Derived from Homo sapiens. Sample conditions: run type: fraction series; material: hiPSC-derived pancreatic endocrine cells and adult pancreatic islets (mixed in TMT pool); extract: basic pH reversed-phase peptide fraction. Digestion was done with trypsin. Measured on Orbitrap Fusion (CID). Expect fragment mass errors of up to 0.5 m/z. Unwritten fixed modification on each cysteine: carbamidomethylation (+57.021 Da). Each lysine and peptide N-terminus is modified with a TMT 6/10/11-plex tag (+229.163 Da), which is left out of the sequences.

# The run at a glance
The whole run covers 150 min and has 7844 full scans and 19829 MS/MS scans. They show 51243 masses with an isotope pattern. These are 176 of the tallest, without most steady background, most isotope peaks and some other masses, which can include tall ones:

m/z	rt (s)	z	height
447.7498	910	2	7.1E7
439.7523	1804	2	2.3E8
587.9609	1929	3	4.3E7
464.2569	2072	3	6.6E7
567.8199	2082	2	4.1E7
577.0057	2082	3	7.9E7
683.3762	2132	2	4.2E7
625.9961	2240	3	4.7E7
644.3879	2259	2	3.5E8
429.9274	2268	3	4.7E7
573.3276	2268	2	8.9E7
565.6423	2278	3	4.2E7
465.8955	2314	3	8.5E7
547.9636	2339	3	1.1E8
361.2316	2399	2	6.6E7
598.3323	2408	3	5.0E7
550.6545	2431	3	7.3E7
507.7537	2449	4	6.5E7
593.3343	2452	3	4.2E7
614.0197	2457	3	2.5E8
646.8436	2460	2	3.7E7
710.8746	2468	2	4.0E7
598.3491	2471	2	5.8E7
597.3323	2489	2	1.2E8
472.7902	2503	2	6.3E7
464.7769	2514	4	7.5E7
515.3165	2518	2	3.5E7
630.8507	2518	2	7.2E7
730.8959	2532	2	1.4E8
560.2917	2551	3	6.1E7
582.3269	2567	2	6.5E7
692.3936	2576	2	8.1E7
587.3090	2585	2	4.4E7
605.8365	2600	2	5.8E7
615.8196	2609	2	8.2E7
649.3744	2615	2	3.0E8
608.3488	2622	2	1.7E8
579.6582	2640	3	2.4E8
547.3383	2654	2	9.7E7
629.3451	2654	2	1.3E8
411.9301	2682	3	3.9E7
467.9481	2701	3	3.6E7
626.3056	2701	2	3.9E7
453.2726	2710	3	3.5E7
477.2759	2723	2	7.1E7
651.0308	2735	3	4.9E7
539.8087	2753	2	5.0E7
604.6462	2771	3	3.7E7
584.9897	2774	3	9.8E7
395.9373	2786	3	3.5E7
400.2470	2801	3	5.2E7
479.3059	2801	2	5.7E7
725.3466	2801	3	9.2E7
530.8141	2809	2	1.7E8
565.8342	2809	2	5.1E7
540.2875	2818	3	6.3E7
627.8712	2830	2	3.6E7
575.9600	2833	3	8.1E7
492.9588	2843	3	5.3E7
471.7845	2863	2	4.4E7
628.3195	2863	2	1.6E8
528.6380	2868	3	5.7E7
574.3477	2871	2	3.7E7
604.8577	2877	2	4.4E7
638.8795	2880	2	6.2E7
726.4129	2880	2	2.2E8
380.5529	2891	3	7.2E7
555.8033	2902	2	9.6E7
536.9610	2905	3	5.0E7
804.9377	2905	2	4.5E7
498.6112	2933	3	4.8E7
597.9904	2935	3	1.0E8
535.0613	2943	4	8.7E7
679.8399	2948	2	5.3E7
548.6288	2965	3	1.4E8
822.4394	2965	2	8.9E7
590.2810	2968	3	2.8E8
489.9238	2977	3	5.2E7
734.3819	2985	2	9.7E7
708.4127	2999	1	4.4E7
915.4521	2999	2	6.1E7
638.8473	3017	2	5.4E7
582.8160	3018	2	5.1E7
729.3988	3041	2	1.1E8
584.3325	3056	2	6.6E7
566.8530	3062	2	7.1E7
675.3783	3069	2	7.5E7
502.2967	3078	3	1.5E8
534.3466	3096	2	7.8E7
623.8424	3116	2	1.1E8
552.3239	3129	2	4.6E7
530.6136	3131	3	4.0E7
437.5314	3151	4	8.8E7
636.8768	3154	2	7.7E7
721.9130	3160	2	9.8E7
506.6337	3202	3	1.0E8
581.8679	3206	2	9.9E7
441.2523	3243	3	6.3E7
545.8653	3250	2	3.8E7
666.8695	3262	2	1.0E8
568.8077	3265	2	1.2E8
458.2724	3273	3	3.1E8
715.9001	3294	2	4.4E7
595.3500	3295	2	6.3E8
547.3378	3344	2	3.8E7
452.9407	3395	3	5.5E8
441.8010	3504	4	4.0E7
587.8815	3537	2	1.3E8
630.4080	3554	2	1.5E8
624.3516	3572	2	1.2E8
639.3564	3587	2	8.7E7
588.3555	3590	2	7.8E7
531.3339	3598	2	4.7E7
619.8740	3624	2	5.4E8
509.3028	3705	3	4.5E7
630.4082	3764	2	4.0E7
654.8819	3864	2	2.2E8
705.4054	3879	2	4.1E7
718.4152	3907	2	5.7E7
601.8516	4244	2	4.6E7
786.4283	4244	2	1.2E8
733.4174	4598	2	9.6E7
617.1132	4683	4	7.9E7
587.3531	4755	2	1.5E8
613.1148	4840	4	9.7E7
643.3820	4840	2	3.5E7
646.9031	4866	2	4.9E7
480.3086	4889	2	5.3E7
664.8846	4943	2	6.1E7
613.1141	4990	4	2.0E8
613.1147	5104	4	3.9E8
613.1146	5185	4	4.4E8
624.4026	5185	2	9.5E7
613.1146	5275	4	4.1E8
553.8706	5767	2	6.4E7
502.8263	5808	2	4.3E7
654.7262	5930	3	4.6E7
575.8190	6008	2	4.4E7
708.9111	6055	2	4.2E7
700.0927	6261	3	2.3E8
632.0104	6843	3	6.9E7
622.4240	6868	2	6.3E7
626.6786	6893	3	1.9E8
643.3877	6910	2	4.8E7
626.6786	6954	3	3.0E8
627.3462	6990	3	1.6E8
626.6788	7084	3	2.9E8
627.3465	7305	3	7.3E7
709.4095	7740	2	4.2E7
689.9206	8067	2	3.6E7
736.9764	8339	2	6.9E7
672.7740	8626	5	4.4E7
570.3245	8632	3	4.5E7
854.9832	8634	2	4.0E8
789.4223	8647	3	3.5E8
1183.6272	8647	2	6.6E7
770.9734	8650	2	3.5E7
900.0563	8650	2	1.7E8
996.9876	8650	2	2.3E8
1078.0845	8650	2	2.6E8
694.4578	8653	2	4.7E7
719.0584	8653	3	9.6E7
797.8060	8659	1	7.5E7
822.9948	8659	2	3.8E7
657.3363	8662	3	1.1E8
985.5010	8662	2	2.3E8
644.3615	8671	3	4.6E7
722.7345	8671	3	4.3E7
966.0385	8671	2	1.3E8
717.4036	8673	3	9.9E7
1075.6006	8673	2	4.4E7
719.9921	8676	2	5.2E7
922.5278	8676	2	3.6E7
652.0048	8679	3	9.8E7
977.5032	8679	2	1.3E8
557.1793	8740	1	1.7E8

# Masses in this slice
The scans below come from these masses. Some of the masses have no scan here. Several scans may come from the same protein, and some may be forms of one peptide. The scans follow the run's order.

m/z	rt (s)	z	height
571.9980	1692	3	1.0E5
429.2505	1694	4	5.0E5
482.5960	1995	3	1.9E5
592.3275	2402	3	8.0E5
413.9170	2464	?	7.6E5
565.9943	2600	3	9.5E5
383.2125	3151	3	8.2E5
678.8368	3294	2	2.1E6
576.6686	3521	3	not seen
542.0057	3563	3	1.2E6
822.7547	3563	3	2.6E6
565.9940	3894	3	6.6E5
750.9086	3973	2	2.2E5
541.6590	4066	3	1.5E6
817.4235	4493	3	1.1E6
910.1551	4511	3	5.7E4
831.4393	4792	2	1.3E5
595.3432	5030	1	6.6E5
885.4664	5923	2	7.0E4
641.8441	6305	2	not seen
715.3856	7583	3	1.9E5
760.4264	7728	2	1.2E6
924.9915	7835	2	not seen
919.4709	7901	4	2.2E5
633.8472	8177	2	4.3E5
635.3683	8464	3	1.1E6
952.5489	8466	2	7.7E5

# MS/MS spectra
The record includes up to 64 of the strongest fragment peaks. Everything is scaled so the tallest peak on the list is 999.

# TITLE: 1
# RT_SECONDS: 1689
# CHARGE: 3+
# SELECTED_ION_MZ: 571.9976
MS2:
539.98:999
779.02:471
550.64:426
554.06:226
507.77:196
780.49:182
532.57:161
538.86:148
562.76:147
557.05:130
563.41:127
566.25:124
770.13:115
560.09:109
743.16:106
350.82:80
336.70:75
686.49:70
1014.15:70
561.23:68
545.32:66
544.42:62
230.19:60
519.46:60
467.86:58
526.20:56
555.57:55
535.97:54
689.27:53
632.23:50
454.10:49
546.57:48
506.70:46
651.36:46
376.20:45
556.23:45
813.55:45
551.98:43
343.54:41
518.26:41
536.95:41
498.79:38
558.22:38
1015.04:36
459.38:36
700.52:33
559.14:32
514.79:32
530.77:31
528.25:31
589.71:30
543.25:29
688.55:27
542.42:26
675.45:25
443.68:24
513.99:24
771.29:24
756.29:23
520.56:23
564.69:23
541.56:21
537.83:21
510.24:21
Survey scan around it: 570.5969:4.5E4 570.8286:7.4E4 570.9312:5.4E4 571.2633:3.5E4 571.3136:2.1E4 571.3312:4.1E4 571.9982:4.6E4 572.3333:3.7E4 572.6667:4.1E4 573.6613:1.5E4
Best match: LKPHEAQNYR, firm
Assignments:
| m/z | ion |
|---|---|
| 651.36 | y5 |
| 507.77 | y8++ |
| 686.49 | y9++ |
| 700.52 | b2 |
| 350.82 | b2++ |
| 532.57 | b5++ |
| 780.49 | y6 or b3-NH3 |
| 566.25 | parent-H2O+++ |

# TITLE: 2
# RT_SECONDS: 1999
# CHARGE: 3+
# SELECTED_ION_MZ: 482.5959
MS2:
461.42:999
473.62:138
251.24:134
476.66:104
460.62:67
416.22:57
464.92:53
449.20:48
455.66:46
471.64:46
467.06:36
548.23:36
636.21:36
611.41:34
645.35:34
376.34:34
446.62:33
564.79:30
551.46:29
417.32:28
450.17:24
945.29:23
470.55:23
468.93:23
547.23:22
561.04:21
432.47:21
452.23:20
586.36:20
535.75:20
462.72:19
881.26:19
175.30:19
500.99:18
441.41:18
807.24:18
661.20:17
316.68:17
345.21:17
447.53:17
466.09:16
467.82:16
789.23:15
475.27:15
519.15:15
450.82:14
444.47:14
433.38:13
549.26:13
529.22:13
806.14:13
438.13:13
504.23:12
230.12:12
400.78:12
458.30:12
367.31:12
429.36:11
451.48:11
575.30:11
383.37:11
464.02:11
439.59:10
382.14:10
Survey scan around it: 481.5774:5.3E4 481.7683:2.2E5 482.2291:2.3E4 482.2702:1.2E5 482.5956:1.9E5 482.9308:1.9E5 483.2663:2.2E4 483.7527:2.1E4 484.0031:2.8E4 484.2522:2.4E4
Best match: DIQM(+15.99)PDGIRR, good
Assignments:
| m/z | ion |
|---|---|
| 251.24 | y4++ |
| 551.46 | y9++ |
| 945.29 | b6 |
| 473.62 | b6++ |
| 476.66 | parent-H2O+++ |

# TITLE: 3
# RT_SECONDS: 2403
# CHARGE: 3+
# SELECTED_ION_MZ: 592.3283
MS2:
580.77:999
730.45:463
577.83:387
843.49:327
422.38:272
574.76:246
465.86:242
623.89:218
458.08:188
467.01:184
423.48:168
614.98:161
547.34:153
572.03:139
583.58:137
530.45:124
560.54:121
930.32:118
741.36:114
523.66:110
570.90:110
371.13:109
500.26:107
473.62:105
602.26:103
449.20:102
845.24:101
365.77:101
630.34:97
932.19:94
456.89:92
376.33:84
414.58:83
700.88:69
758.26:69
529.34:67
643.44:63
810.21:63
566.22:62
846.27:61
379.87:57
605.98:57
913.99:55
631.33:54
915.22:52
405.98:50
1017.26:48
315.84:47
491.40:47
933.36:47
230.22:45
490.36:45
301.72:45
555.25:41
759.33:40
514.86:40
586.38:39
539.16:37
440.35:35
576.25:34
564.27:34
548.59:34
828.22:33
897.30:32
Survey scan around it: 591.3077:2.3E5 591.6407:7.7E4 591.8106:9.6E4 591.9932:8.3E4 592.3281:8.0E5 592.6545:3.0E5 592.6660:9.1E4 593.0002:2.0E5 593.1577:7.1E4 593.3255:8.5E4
Best match: ATAEQISSQT(-18.01)GNK, fair; or ATAEQISS(-18.01)QTGNK, speculative
Positional isomers that this scan does not fully resolve.
Assignments, assuming the first:
| m/z | ion |
|---|---|
| 376.33 | y1 |
| 490.36 | y2 |
| 547.34 | y3 |
| 630.34 | y4 |
| 315.84 | y4++ |
| 379.87 | y5++ |
| 523.66 | y8++ |
| 602.26 | b4 |
| 730.45 | b5 |
| 843.49 | b6 |
| 422.38 | b6++ |
| 930.32 | b7 |
| 465.86 | b7++ |
| 614.98 | b10++ |
| 529.34 | y3-H2O |
| 741.36 | y5-NH3 |
| 456.89 | b7-H2O++ |
| 500.26 | b8-H2O++ |

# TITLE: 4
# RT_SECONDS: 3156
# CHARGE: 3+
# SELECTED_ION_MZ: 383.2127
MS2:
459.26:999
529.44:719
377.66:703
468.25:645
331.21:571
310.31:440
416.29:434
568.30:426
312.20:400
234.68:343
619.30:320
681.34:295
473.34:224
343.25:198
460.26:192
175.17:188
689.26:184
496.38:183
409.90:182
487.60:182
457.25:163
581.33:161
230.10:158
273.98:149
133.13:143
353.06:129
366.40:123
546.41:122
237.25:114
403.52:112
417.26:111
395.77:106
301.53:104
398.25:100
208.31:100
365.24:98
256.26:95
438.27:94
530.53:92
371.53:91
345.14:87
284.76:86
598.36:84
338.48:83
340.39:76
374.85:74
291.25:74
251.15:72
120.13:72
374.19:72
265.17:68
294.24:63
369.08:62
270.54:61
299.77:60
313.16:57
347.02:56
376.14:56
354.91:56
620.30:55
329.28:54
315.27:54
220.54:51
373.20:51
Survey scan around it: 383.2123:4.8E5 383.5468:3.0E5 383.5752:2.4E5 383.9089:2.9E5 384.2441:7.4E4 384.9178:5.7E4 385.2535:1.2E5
Best match: VSLCFHR, firm
Assignments:
| m/z | ion |
|---|---|
| 175.17 | y1 |
| 312.20 | y2 |
| 459.26 | y3 |
| 230.10 | y3++ |
| 619.30 | y4 |
| 310.31 | y4++ |
| 329.28 | b1 |
| 416.29 | b2 |
| 529.44 | b3 |
| 345.14 | b4++ |
| 487.60 | b6++ |
| 294.24 | y2-H2O |
| 398.25 | b2-H2O |
| 120.13 | F immonium |
| 417.26 | b2 M+1 |
| 460.26 | y3 M+1 |
| 530.53 | b3 M+1 |
| 620.30 | y4 M+1 |

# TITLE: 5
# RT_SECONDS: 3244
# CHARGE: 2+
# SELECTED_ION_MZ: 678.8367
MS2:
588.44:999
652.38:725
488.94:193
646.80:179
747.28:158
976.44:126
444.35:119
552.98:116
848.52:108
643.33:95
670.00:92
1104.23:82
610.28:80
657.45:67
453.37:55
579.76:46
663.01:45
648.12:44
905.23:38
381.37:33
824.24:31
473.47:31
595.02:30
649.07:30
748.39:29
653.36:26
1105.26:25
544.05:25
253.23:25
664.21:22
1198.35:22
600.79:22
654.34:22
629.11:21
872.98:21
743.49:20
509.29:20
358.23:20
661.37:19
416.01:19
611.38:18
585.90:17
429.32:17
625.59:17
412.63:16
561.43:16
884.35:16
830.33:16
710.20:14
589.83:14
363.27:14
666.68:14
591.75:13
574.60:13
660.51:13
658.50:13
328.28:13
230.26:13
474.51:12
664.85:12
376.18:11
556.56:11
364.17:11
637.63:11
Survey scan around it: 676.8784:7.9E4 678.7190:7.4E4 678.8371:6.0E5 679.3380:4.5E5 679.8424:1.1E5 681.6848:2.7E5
Best match: M(+15.99)VGDVTGAQAY, firm
Assignments:
| m/z | ion |
|---|---|
| 253.23 | y2 |
| 509.29 | y5 |
| 610.28 | y6 |
| 824.24 | y8 |
| 648.12 | b4 |
| 747.28 | b5 |
| 848.52 | b6 |
| 905.23 | b7 |
| 976.44 | b8 |
| 1104.23 | b9 |
| 670.00 | parent-H2O++ |
| 611.38 | y6 M+1 |
| 748.39 | b5 M+1 |
| 1105.26 | b9 M+1 |

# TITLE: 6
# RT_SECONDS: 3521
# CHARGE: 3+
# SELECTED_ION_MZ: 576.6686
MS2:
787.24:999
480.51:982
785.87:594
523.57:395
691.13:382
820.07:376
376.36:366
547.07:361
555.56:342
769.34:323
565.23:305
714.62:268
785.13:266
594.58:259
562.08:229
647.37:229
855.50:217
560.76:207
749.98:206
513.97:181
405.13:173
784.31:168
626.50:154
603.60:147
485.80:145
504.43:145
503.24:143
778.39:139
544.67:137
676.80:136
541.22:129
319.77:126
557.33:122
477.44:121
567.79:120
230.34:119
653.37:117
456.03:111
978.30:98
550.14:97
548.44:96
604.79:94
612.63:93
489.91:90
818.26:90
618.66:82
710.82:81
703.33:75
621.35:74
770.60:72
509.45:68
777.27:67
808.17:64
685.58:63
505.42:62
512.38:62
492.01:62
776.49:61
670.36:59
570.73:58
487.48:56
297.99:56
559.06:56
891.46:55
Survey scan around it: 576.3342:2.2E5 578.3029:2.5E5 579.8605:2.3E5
Best match: AWKDYETK, firm
Assignments:
| m/z | ion |
|---|---|
| 376.36 | y1 |
| 477.44 | y2 |
| 769.34 | y4 |
| 621.35 | y6++ |
| 714.62 | y7++ |
| 487.48 | b2 |
| 480.51 | b4++ |
| 562.08 | b5++ |
| 626.50 | b6++ |
| 676.80 | b7++ |
| 570.73 | parent-H2O+++ |

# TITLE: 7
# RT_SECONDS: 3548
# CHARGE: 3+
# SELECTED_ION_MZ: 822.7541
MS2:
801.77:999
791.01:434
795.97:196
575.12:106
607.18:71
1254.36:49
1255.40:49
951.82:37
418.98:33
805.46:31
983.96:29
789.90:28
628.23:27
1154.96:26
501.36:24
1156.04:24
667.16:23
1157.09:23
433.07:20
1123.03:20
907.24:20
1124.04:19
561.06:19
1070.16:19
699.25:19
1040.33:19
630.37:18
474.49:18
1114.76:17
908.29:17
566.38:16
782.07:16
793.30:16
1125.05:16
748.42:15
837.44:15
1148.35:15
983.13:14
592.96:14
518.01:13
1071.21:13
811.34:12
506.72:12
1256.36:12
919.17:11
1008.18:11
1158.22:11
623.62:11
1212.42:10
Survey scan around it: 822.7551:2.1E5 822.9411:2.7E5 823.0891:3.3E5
Best match: KNYM(+15.99)SNPSYNYEIVNR, firm
Assignments:
| m/z | ion |
|---|---|
| 1254.36 | y10 |
| 628.23 | y10++ |
| 801.77 | y13++ |
| 1255.40 | y10 M+1 |

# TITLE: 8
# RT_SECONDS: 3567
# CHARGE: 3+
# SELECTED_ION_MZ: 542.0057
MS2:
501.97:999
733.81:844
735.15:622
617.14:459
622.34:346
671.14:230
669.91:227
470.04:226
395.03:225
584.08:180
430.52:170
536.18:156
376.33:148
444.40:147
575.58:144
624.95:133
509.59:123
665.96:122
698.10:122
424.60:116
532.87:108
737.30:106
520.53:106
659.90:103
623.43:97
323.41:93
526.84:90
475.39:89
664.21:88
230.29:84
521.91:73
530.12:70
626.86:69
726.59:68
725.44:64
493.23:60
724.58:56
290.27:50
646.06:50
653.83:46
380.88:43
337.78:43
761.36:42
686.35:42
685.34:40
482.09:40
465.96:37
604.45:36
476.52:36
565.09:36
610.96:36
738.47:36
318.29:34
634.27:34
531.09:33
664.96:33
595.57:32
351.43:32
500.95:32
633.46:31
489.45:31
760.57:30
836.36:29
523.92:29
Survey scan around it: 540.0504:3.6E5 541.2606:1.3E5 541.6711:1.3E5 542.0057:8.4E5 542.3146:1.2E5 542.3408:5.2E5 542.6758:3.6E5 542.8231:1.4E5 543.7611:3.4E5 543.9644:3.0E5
Best match: KSNVDFVK, firm
Assignments:
| m/z | ion |
|---|---|
| 376.33 | y1 |
| 475.39 | y2 |
| 622.34 | y3 |
| 737.30 | y4 |
| 836.36 | y5 |
| 395.03 | b3++ |
| 444.40 | b4++ |
| 501.97 | b5++ |
| 575.58 | b6++ |
| 624.95 | b7++ |
| 536.18 | parent-H2O+++ |
| 476.52 | y2 M+1 |
| 623.43 | y3 M+1 |
| 738.47 | y4 M+1 |

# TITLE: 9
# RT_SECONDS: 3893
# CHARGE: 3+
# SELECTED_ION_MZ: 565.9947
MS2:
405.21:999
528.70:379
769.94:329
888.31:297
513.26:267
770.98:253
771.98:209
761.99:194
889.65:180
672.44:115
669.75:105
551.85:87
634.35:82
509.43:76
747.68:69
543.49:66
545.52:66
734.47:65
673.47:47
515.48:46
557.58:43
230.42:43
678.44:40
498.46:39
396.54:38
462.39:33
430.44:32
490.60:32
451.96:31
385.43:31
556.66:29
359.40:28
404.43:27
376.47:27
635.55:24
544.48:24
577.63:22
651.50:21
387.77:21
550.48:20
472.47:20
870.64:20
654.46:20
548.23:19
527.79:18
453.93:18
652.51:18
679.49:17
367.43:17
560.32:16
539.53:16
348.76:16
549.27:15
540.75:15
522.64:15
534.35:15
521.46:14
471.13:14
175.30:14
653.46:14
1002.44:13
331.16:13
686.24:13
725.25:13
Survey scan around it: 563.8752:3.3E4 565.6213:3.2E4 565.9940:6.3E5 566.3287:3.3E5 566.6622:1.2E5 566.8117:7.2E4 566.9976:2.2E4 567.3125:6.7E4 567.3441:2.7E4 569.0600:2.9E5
Best match: EALETDLYKR, firm
Assignments:
| m/z | ion |
|---|---|
| 405.21 | y4++ |
| 462.39 | y5++ |
| 513.26 | y6++ |
| 577.63 | y7++ |
| 385.43 | y7+++ |
| 634.35 | y8++ |
| 669.75 | y9++ |
| 359.40 | b1 |
| 430.44 | b2 |
| 543.49 | b3 |
| 672.44 | b4 |
| 888.31 | b6 |
| 678.44 | y3-NH3 |
| 544.48 | b3 M+1 |
| 673.47 | b4 M+1 |
| 679.49 | y3-NH3 M+1 |

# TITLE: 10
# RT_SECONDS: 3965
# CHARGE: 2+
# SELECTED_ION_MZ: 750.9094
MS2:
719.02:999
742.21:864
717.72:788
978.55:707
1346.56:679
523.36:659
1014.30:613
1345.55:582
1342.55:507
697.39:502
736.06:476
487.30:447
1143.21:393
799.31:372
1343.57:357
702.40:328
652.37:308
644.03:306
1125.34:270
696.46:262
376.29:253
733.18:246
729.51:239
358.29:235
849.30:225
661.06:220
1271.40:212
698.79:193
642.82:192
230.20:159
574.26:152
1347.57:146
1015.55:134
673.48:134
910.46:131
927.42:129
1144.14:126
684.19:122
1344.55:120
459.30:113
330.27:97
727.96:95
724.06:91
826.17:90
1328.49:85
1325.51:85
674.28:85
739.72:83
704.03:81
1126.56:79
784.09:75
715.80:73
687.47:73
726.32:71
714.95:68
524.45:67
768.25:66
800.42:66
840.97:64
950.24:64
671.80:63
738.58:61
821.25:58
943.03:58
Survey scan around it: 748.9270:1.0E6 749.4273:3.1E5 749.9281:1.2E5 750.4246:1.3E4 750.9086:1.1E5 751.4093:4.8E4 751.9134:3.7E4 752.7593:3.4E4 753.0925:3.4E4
Best match: QESQFEFK, firm
Assignments:
| m/z | ion |
|---|---|
| 376.29 | y1 |
| 523.36 | y2 |
| 652.37 | y3 |
| 799.31 | y4 |
| 927.42 | y5 |
| 1014.30 | y6 |
| 487.30 | b2 |
| 574.26 | b3 |
| 702.40 | b4 |
| 849.30 | b5 |
| 978.55 | b6 |
| 910.46 | y5-NH3 |
| 330.27 | a1 |
| 459.30 | a2 |
| 358.29 | b1 or y1-H2O |
| 742.21 | parent-H2O++ |
| 524.45 | y2 M+1 |
| 800.42 | y4 M+1 |

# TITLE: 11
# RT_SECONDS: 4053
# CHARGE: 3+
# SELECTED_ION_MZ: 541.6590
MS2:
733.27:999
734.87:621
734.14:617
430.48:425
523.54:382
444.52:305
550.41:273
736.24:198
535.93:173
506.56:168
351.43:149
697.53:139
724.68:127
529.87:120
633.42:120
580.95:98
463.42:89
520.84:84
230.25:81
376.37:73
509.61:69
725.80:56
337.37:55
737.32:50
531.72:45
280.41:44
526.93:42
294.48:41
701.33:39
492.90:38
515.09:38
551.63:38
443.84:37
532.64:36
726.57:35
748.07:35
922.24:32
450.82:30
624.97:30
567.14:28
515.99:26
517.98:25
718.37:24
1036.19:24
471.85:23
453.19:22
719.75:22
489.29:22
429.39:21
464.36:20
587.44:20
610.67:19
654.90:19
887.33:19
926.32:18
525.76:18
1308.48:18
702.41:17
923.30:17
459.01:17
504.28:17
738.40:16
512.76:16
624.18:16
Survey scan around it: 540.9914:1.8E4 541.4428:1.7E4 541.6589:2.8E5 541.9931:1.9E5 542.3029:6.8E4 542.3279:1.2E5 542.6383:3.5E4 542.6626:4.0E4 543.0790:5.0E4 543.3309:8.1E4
Best match: KNWWSSK, firm
Assignments:
| m/z | ion |
|---|---|
| 376.37 | y1 |
| 463.42 | y2 |
| 550.41 | y3 |
| 736.24 | y4 |
| 294.48 | b1++ |
| 351.43 | b2++ |
| 444.52 | b3++ |
| 580.95 | b5++ |
| 535.93 | parent-H2O+++ |
| 464.36 | y2 M+1 |
| 737.32 | y4 M+1 |

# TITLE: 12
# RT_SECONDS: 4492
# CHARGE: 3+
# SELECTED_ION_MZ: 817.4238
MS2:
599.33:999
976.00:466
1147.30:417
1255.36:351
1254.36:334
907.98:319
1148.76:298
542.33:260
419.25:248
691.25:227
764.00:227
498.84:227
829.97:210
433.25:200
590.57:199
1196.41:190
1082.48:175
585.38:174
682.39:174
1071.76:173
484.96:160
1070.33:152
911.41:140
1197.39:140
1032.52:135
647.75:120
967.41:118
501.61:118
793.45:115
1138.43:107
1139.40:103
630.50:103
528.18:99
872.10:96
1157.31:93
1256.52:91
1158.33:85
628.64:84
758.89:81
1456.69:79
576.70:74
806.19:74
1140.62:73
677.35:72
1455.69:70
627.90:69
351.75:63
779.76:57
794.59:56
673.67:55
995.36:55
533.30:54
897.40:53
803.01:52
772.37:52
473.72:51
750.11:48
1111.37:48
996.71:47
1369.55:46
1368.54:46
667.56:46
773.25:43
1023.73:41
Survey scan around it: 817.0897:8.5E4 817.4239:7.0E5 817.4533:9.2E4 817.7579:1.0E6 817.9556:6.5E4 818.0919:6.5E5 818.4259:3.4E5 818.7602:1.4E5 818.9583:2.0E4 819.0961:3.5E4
Best match: KNYMSNPSYNYEIVNR, firm
Assignments:
| m/z | ion |
|---|---|
| 1070.33 | y8 |
| 1157.31 | y9 |
| 1254.36 | y10 |
| 627.90 | y10++ |
| 1368.54 | y11 |
| 1455.69 | y12 |
| 995.36 | b4 |
| 1082.48 | b5 |
| 1196.41 | b6 |
| 599.33 | b6++ |
| 691.25 | b8++ |
| 772.37 | b9++ |
| 911.41 | b11++ |
| 1032.52 | b13++ |
| 1138.43 | b15++ |
| 793.45 | y6 or y13++ |
| 1158.33 | y9 M+1 |
| 1197.39 | b6 M+1 |
| 1369.55 | y11 M+1 |
| 1456.69 | y12 M+1 |

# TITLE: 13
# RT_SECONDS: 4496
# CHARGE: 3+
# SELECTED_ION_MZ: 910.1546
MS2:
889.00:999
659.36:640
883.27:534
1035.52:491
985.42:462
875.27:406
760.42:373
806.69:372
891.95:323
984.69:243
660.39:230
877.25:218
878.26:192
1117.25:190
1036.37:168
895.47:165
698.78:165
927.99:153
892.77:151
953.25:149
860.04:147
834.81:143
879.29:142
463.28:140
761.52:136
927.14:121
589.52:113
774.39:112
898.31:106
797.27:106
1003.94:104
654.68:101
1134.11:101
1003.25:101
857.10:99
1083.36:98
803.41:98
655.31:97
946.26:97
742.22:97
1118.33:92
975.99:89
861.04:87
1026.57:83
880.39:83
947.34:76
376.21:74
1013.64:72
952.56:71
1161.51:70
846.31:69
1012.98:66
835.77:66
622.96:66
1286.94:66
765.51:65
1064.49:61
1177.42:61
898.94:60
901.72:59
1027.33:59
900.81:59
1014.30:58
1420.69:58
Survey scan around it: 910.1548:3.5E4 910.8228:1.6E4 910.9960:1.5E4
Best match: KGSM(+15.99)ISVMSSEGNADTPVSK, tentative; or KGSMISVM(+15.99)SSEGNADTPVSK, tentative
Positional isomers that this scan does not fully resolve.
Assignments, assuming the first:
| m/z | ion |
|---|---|
| 376.21 | y1 |
| 463.28 | y2 |
| 659.36 | y4 |
| 760.42 | y5 |
| 875.27 | y6 |
| 946.26 | y7 |
| 1117.25 | y9 |
| 1420.69 | y12 |
| 589.52 | b7++ |
| 654.68 | b8++ |
| 806.69 | b11++ |
| 834.81 | b12++ |
| 891.95 | b13++ |
| 985.42 | b15++ |
| 1035.52 | b16++ |
| 797.27 | b11-H2O++ |
| 975.99 | b15-H2O++ |
| 1026.57 | b16-H2O++ |
| 742.22 | b10++ or y5-H2O |
| 883.27 | b13-H2O++ or b13-NH3++ |
| 660.39 | y4 M+1 |
| 761.52 | y5 M+1 |
| 1118.33 | y9 M+1 |

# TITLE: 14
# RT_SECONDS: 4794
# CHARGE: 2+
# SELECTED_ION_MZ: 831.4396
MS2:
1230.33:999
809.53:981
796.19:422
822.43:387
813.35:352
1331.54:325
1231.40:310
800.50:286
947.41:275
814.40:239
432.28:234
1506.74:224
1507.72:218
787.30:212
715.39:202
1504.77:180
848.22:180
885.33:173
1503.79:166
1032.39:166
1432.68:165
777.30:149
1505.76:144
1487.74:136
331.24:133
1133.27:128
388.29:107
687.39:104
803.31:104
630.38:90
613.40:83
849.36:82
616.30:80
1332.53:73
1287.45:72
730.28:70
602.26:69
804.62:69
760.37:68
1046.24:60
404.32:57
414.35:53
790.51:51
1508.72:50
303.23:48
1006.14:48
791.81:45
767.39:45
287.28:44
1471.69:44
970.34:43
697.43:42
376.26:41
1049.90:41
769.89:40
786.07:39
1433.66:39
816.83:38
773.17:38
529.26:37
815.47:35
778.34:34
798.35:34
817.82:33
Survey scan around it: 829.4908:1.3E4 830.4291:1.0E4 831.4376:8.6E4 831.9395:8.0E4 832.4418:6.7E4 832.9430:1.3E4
Best match: TTPSVVAFTAD(-18.01)GER, tentative; or TTPSVVAFTADGE(-18.01)R, speculative; or TTPSVVAFT(-18.01)ADGER, speculative
Positional isomers that this scan does not fully resolve.
Assignments, assuming the first:
| m/z | ion |
|---|---|
| 630.38 | y6 |
| 777.30 | y7 |
| 848.22 | y8 |
| 947.41 | y9 |
| 1230.33 | y12 |
| 1331.54 | y13 |
| 331.24 | b1 |
| 432.28 | b2 |
| 616.30 | b4 |
| 715.39 | b5 |
| 885.33 | b7 |
| 1032.39 | b8 |
| 1487.74 | b13 |
| 760.37 | y7-NH3 |
| 414.35 | b2-H2O |
| 697.43 | b5-H2O |
| 303.23 | a1 |
| 404.32 | a2 |
| 687.39 | a5 |
| 822.43 | parent-H2O++ |
| 778.34 | y7 M+1 |
| 849.36 | y8 M+1 |
| 1231.40 | y12 M+1 |
| 1332.53 | y13 M+1 |

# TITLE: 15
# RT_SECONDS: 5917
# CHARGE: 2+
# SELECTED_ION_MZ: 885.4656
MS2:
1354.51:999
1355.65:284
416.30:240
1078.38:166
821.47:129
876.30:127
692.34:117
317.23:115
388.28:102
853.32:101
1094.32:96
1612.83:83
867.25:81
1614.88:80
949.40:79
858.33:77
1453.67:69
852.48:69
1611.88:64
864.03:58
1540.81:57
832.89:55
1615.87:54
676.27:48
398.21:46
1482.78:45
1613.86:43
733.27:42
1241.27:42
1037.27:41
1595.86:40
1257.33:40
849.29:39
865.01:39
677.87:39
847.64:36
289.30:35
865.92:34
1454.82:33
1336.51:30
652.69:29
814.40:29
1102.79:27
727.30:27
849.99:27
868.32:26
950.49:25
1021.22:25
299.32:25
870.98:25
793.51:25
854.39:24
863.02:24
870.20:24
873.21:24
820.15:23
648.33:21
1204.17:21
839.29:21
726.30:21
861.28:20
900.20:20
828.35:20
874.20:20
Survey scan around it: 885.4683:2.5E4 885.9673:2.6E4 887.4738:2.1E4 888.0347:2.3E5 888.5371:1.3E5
Best match: SVPYGSEEYLQLR, firm
Assignments:
| m/z | ion |
|---|---|
| 692.34 | y5 |
| 821.47 | y6 |
| 1094.32 | y9 |
| 1354.51 | y11 |
| 1453.67 | y12 |
| 727.30 | y12++ |
| 317.23 | b1 |
| 676.27 | b4 |
| 733.27 | b5 |
| 949.40 | b7 |
| 1078.38 | b8 |
| 1482.78 | b11 |
| 1595.86 | b12 |
| 289.30 | a1 |
| 388.28 | a2 |
| 648.33 | a4 |
| 416.30 | b2 or y3 |
| 876.30 | parent-H2O++ |
| 1355.65 | y11 M+1 |
| 1454.82 | y12 M+1 |

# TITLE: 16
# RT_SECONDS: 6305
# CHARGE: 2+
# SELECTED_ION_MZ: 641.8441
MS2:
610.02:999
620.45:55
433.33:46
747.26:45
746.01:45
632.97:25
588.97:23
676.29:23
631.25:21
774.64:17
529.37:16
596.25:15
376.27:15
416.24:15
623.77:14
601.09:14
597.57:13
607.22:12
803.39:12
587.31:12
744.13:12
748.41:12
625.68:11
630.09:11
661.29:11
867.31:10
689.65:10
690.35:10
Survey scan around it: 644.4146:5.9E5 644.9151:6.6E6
Best match: WLFPTSM(+15.99)R, good
Assignments:
| m/z | ion |
|---|---|
| 676.29 | b3 |
| 632.97 | parent-H2O++ |

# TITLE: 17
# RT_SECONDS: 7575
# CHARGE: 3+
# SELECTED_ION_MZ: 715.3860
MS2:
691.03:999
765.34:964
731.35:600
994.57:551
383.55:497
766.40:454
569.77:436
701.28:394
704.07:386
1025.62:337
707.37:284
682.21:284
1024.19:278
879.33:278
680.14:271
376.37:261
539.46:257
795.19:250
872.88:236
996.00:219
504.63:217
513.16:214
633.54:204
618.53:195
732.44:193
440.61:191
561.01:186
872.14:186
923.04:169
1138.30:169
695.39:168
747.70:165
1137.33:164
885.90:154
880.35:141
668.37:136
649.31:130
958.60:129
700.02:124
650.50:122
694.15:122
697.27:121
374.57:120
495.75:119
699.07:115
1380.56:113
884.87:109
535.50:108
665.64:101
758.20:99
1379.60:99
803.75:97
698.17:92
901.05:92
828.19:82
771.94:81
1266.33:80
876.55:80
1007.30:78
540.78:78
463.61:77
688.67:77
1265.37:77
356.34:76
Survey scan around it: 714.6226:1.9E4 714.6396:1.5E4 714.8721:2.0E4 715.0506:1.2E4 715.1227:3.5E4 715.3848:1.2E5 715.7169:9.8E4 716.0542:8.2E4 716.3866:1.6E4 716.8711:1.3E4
Best match: GEWEPPVIQNPEYK, firm
Assignments:
| m/z | ion |
|---|---|
| 376.37 | y1 |
| 539.46 | y2 |
| 668.37 | y3 |
| 765.34 | y4 |
| 383.55 | y4++ |
| 879.33 | y5 |
| 1007.30 | y6 |
| 561.01 | y7++ |
| 707.37 | y10++ |
| 771.94 | y11++ |
| 731.35 | b4 |
| 828.19 | b5 |
| 513.16 | b7++ |
| 569.77 | b8++ |
| 1265.37 | b9 |
| 633.54 | b9++ |
| 1379.60 | b10 |
| 803.75 | b12++ |
| 884.87 | b13++ |
| 732.44 | b4 M+1 |
| 766.40 | y4 M+1 |
| 880.35 | y5 M+1 |

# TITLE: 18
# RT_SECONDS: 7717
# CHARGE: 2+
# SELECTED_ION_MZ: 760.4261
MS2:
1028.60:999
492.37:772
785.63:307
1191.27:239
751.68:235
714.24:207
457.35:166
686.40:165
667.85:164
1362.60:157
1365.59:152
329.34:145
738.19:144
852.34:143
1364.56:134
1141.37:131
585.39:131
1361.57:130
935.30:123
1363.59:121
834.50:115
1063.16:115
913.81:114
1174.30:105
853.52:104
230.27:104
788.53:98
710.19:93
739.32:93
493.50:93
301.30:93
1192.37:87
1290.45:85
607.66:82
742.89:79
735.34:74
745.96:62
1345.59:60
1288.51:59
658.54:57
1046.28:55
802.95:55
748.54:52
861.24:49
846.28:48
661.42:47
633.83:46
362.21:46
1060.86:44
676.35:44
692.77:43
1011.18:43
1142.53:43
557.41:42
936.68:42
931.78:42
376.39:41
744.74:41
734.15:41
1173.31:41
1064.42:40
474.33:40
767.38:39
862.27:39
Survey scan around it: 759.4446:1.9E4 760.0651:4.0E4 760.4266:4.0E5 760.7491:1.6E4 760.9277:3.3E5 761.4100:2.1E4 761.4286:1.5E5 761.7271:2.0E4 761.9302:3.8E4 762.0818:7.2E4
Best match: VQQTVQDLFGR, firm
Assignments:
| m/z | ion |
|---|---|
| 492.37 | y4 |
| 735.34 | y6 |
| 834.50 | y7 |
| 935.30 | y8 |
| 329.34 | b1 |
| 457.35 | b2 |
| 585.39 | b3 |
| 686.40 | b4 |
| 785.63 | b5 |
| 913.81 | b6 |
| 1028.60 | b7 |
| 1345.59 | b10 |
| 362.21 | y3-NH3 |
| 474.33 | y4-H2O |
| 767.38 | b5-H2O |
| 301.30 | a1 |
| 557.41 | a3 |
| 658.54 | a4 |
| 751.68 | parent-H2O++ |
| 493.50 | y4 M+1 |

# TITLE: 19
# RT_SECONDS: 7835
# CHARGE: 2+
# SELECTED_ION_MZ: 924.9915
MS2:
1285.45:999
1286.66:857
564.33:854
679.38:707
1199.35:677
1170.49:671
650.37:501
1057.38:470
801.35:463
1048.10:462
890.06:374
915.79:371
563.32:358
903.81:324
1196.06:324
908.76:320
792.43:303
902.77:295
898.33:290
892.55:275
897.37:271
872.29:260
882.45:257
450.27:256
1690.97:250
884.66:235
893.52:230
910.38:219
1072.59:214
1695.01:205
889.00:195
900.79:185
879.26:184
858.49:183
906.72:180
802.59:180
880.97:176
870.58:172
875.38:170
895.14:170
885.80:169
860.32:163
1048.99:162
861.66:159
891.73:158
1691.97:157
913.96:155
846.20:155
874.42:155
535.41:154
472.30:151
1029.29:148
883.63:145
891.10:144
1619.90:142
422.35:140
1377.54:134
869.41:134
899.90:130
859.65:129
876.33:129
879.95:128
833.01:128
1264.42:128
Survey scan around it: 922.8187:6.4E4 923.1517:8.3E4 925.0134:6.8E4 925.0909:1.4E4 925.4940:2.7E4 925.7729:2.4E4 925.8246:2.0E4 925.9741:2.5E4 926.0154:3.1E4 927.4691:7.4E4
Best match: LELTDTGLLSGSEER, tentative
Assignments:
| m/z | ion |
|---|---|
| 890.06 | y8 |
| 1048.10 | y10 |
| 1264.42 | y12 |
| 1377.54 | y13 |
| 472.30 | b2 |
| 801.35 | b5 |
| 1072.59 | b8 |
| 872.29 | y8-H2O |
| 874.42 | a6 |
| 915.79 | parent-H2O++ |
| 891.10 | y8 M+1 |
| 1048.99 | y10 M+1 |

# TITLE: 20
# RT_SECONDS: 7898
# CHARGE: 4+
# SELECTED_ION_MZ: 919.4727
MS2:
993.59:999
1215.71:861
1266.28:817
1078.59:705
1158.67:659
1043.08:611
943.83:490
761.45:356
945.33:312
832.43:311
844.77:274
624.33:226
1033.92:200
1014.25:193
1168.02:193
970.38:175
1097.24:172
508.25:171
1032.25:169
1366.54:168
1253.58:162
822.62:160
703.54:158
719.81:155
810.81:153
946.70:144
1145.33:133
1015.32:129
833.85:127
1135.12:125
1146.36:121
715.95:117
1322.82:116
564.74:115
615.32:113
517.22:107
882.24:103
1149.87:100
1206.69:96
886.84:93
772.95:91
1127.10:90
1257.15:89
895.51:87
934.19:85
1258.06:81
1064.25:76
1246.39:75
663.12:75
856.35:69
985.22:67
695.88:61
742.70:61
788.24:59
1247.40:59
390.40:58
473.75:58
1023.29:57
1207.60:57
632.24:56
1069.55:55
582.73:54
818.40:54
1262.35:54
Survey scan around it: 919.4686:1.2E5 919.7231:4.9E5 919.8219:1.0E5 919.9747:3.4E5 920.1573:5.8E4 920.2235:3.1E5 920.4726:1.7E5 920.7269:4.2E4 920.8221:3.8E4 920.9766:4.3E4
Best match: CPTDELSLTNCAVVNEKDFQSGQHVIVR, firm
Assignments:
| m/z | ion |
|---|---|
| 895.51 | y8 |
| 943.83 | y14++ |
| 1078.59 | y17++ |
| 390.40 | b1 |
| 832.43 | b5 |
| 945.33 | b6 |
| 1253.58 | b18++ |
| 1097.24 | b25+++ |

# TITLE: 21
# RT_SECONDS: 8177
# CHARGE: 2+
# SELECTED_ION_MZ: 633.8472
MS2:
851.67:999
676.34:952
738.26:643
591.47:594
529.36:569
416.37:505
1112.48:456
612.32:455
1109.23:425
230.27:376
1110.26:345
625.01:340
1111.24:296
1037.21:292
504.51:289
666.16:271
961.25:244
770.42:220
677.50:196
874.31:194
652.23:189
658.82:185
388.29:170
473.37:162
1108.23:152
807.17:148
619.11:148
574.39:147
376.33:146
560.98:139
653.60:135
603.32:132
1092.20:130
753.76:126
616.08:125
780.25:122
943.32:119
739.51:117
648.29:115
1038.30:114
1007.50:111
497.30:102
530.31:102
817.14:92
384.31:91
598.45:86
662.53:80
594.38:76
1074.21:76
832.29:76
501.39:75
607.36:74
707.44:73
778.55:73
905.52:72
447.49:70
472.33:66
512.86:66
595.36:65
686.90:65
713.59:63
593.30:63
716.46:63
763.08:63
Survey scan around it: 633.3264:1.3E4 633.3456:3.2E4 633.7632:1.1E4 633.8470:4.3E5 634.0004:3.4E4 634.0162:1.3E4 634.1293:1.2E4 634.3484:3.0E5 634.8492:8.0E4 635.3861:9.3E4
Best match: WLFPTSMR, firm
Assignments:
| m/z | ion |
|---|---|
| 591.47 | y5 |
| 738.26 | y6 |
| 851.67 | y7 |
| 416.37 | b1 |
| 529.36 | b2 |
| 676.34 | b3 |
| 874.31 | b5 |
| 388.29 | a1 |
| 501.39 | a2 |
| 648.29 | a3 |
| 625.01 | parent-H2O++ |
| 530.31 | b2 M+1 |
| 677.50 | b3 M+1 |

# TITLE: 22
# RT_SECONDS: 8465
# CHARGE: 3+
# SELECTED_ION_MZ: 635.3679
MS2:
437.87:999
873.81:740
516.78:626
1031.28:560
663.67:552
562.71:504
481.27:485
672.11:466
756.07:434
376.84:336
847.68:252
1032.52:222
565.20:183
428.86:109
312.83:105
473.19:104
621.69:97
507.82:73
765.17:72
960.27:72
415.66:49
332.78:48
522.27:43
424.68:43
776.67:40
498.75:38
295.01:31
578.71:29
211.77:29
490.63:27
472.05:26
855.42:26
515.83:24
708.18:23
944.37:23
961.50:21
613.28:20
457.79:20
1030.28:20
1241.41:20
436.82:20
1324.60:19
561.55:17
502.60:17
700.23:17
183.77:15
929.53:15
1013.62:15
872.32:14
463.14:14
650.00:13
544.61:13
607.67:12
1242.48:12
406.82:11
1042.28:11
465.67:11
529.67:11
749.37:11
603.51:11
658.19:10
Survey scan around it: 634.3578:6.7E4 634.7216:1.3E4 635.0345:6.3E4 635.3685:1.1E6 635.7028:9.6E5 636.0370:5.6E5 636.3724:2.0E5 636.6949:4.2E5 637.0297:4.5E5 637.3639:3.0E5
Best match: LNSSSELAPITWK, firm
Assignments:
| m/z | ion |
|---|---|
| 562.71 | y2 |
| 663.67 | y3 |
| 776.67 | y4 |
| 873.81 | y5 |
| 473.19 | y6++ |
| 847.68 | b6 |
| 424.68 | b6++ |
| 516.78 | b8++ |
| 565.20 | b9++ |
| 621.69 | b10++ |
| 672.11 | b11++ |
| 765.17 | b12++ |
| 415.66 | b6-H2O++ |
| 472.05 | b7-H2O++ |
| 756.07 | b12-H2O++ |

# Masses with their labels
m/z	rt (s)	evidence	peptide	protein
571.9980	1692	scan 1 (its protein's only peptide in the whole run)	LKPHEAQNYR	TMEM163 (rests on one peptide)
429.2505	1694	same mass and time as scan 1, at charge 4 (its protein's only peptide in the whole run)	LKPHEAQNYR	TMEM163 (rests on one peptide)
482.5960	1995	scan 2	DIQM(+15.99)PDGIRR	DYNC1H1
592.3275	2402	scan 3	ATAEQISSQT(-18.01)GNK (site uncertain)	DECR1
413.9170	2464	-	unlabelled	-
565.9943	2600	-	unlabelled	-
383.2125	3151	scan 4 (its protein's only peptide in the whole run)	VSLCFHR	RIPK1 (rests on one peptide)
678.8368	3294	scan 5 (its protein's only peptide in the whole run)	M(+15.99)VGDVTGAQAY	IFITM2 (or a close relative) (rests on one peptide)
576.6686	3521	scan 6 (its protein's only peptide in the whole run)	AWKDYETK	ASAP2 (or a close relative) (rests on one peptide)
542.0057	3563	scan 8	KSNVDFVK	HSPA12A
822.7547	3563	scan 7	KNYM(+15.99)SNPSYNYEIVNR	DYNC1H1
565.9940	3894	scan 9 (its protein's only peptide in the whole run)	EALETDLYKR	XRCC4 (rests on one peptide)
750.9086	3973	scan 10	QESQFEFK	MAGI1
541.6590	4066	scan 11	KNWWSSK	COL2A1
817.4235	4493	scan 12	KNYMSNPSYNYEIVNR	DYNC1H1
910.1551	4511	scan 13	KGSM(+15.99)ISVMSSEGNADTPVSK (site uncertain)	NF1
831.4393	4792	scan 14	TTPSVVAFTAD(-18.01)GER (site uncertain)	HSPA9
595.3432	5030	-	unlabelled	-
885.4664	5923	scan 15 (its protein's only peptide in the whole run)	SVPYGSEEYLQLR	ADCK1 (rests on one peptide)
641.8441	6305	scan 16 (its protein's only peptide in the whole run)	WLFPTSM(+15.99)R	PPT2 (rests on one peptide)
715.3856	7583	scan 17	GEWEPPVIQNPEYK	CALR
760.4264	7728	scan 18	VQQTVQDLFGR	HSPA9
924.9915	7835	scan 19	LELTDTGLLSGSEER (only a guess)	DYNC1H1, if the peptide is right
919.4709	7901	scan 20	CPTDELSLTNCAVVNEKDFQSGQHVIVR	NSF
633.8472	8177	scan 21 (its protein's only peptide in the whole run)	WLFPTSMR	PPT2 (rests on one peptide)
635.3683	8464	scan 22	LNSSSELAPITWK	GLDC
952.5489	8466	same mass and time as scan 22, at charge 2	LNSSSELAPITWK	GLDC

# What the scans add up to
- Scans 2, 7 and 12: 2 peptides of Cytoplasmic dynein 1 heavy chain 1 (DYNC1H1, Q14204). These scans cover residues 3369-3384 and 4293-4302 of its 4646 residues. Scan 19 may belong here too.
- Scans 14 and 18: 2 peptides of Stress-70 protein, mitochondrial (HSPA9, P38646). These scans cover residues 86-99 and 395-405 of its 679 residues.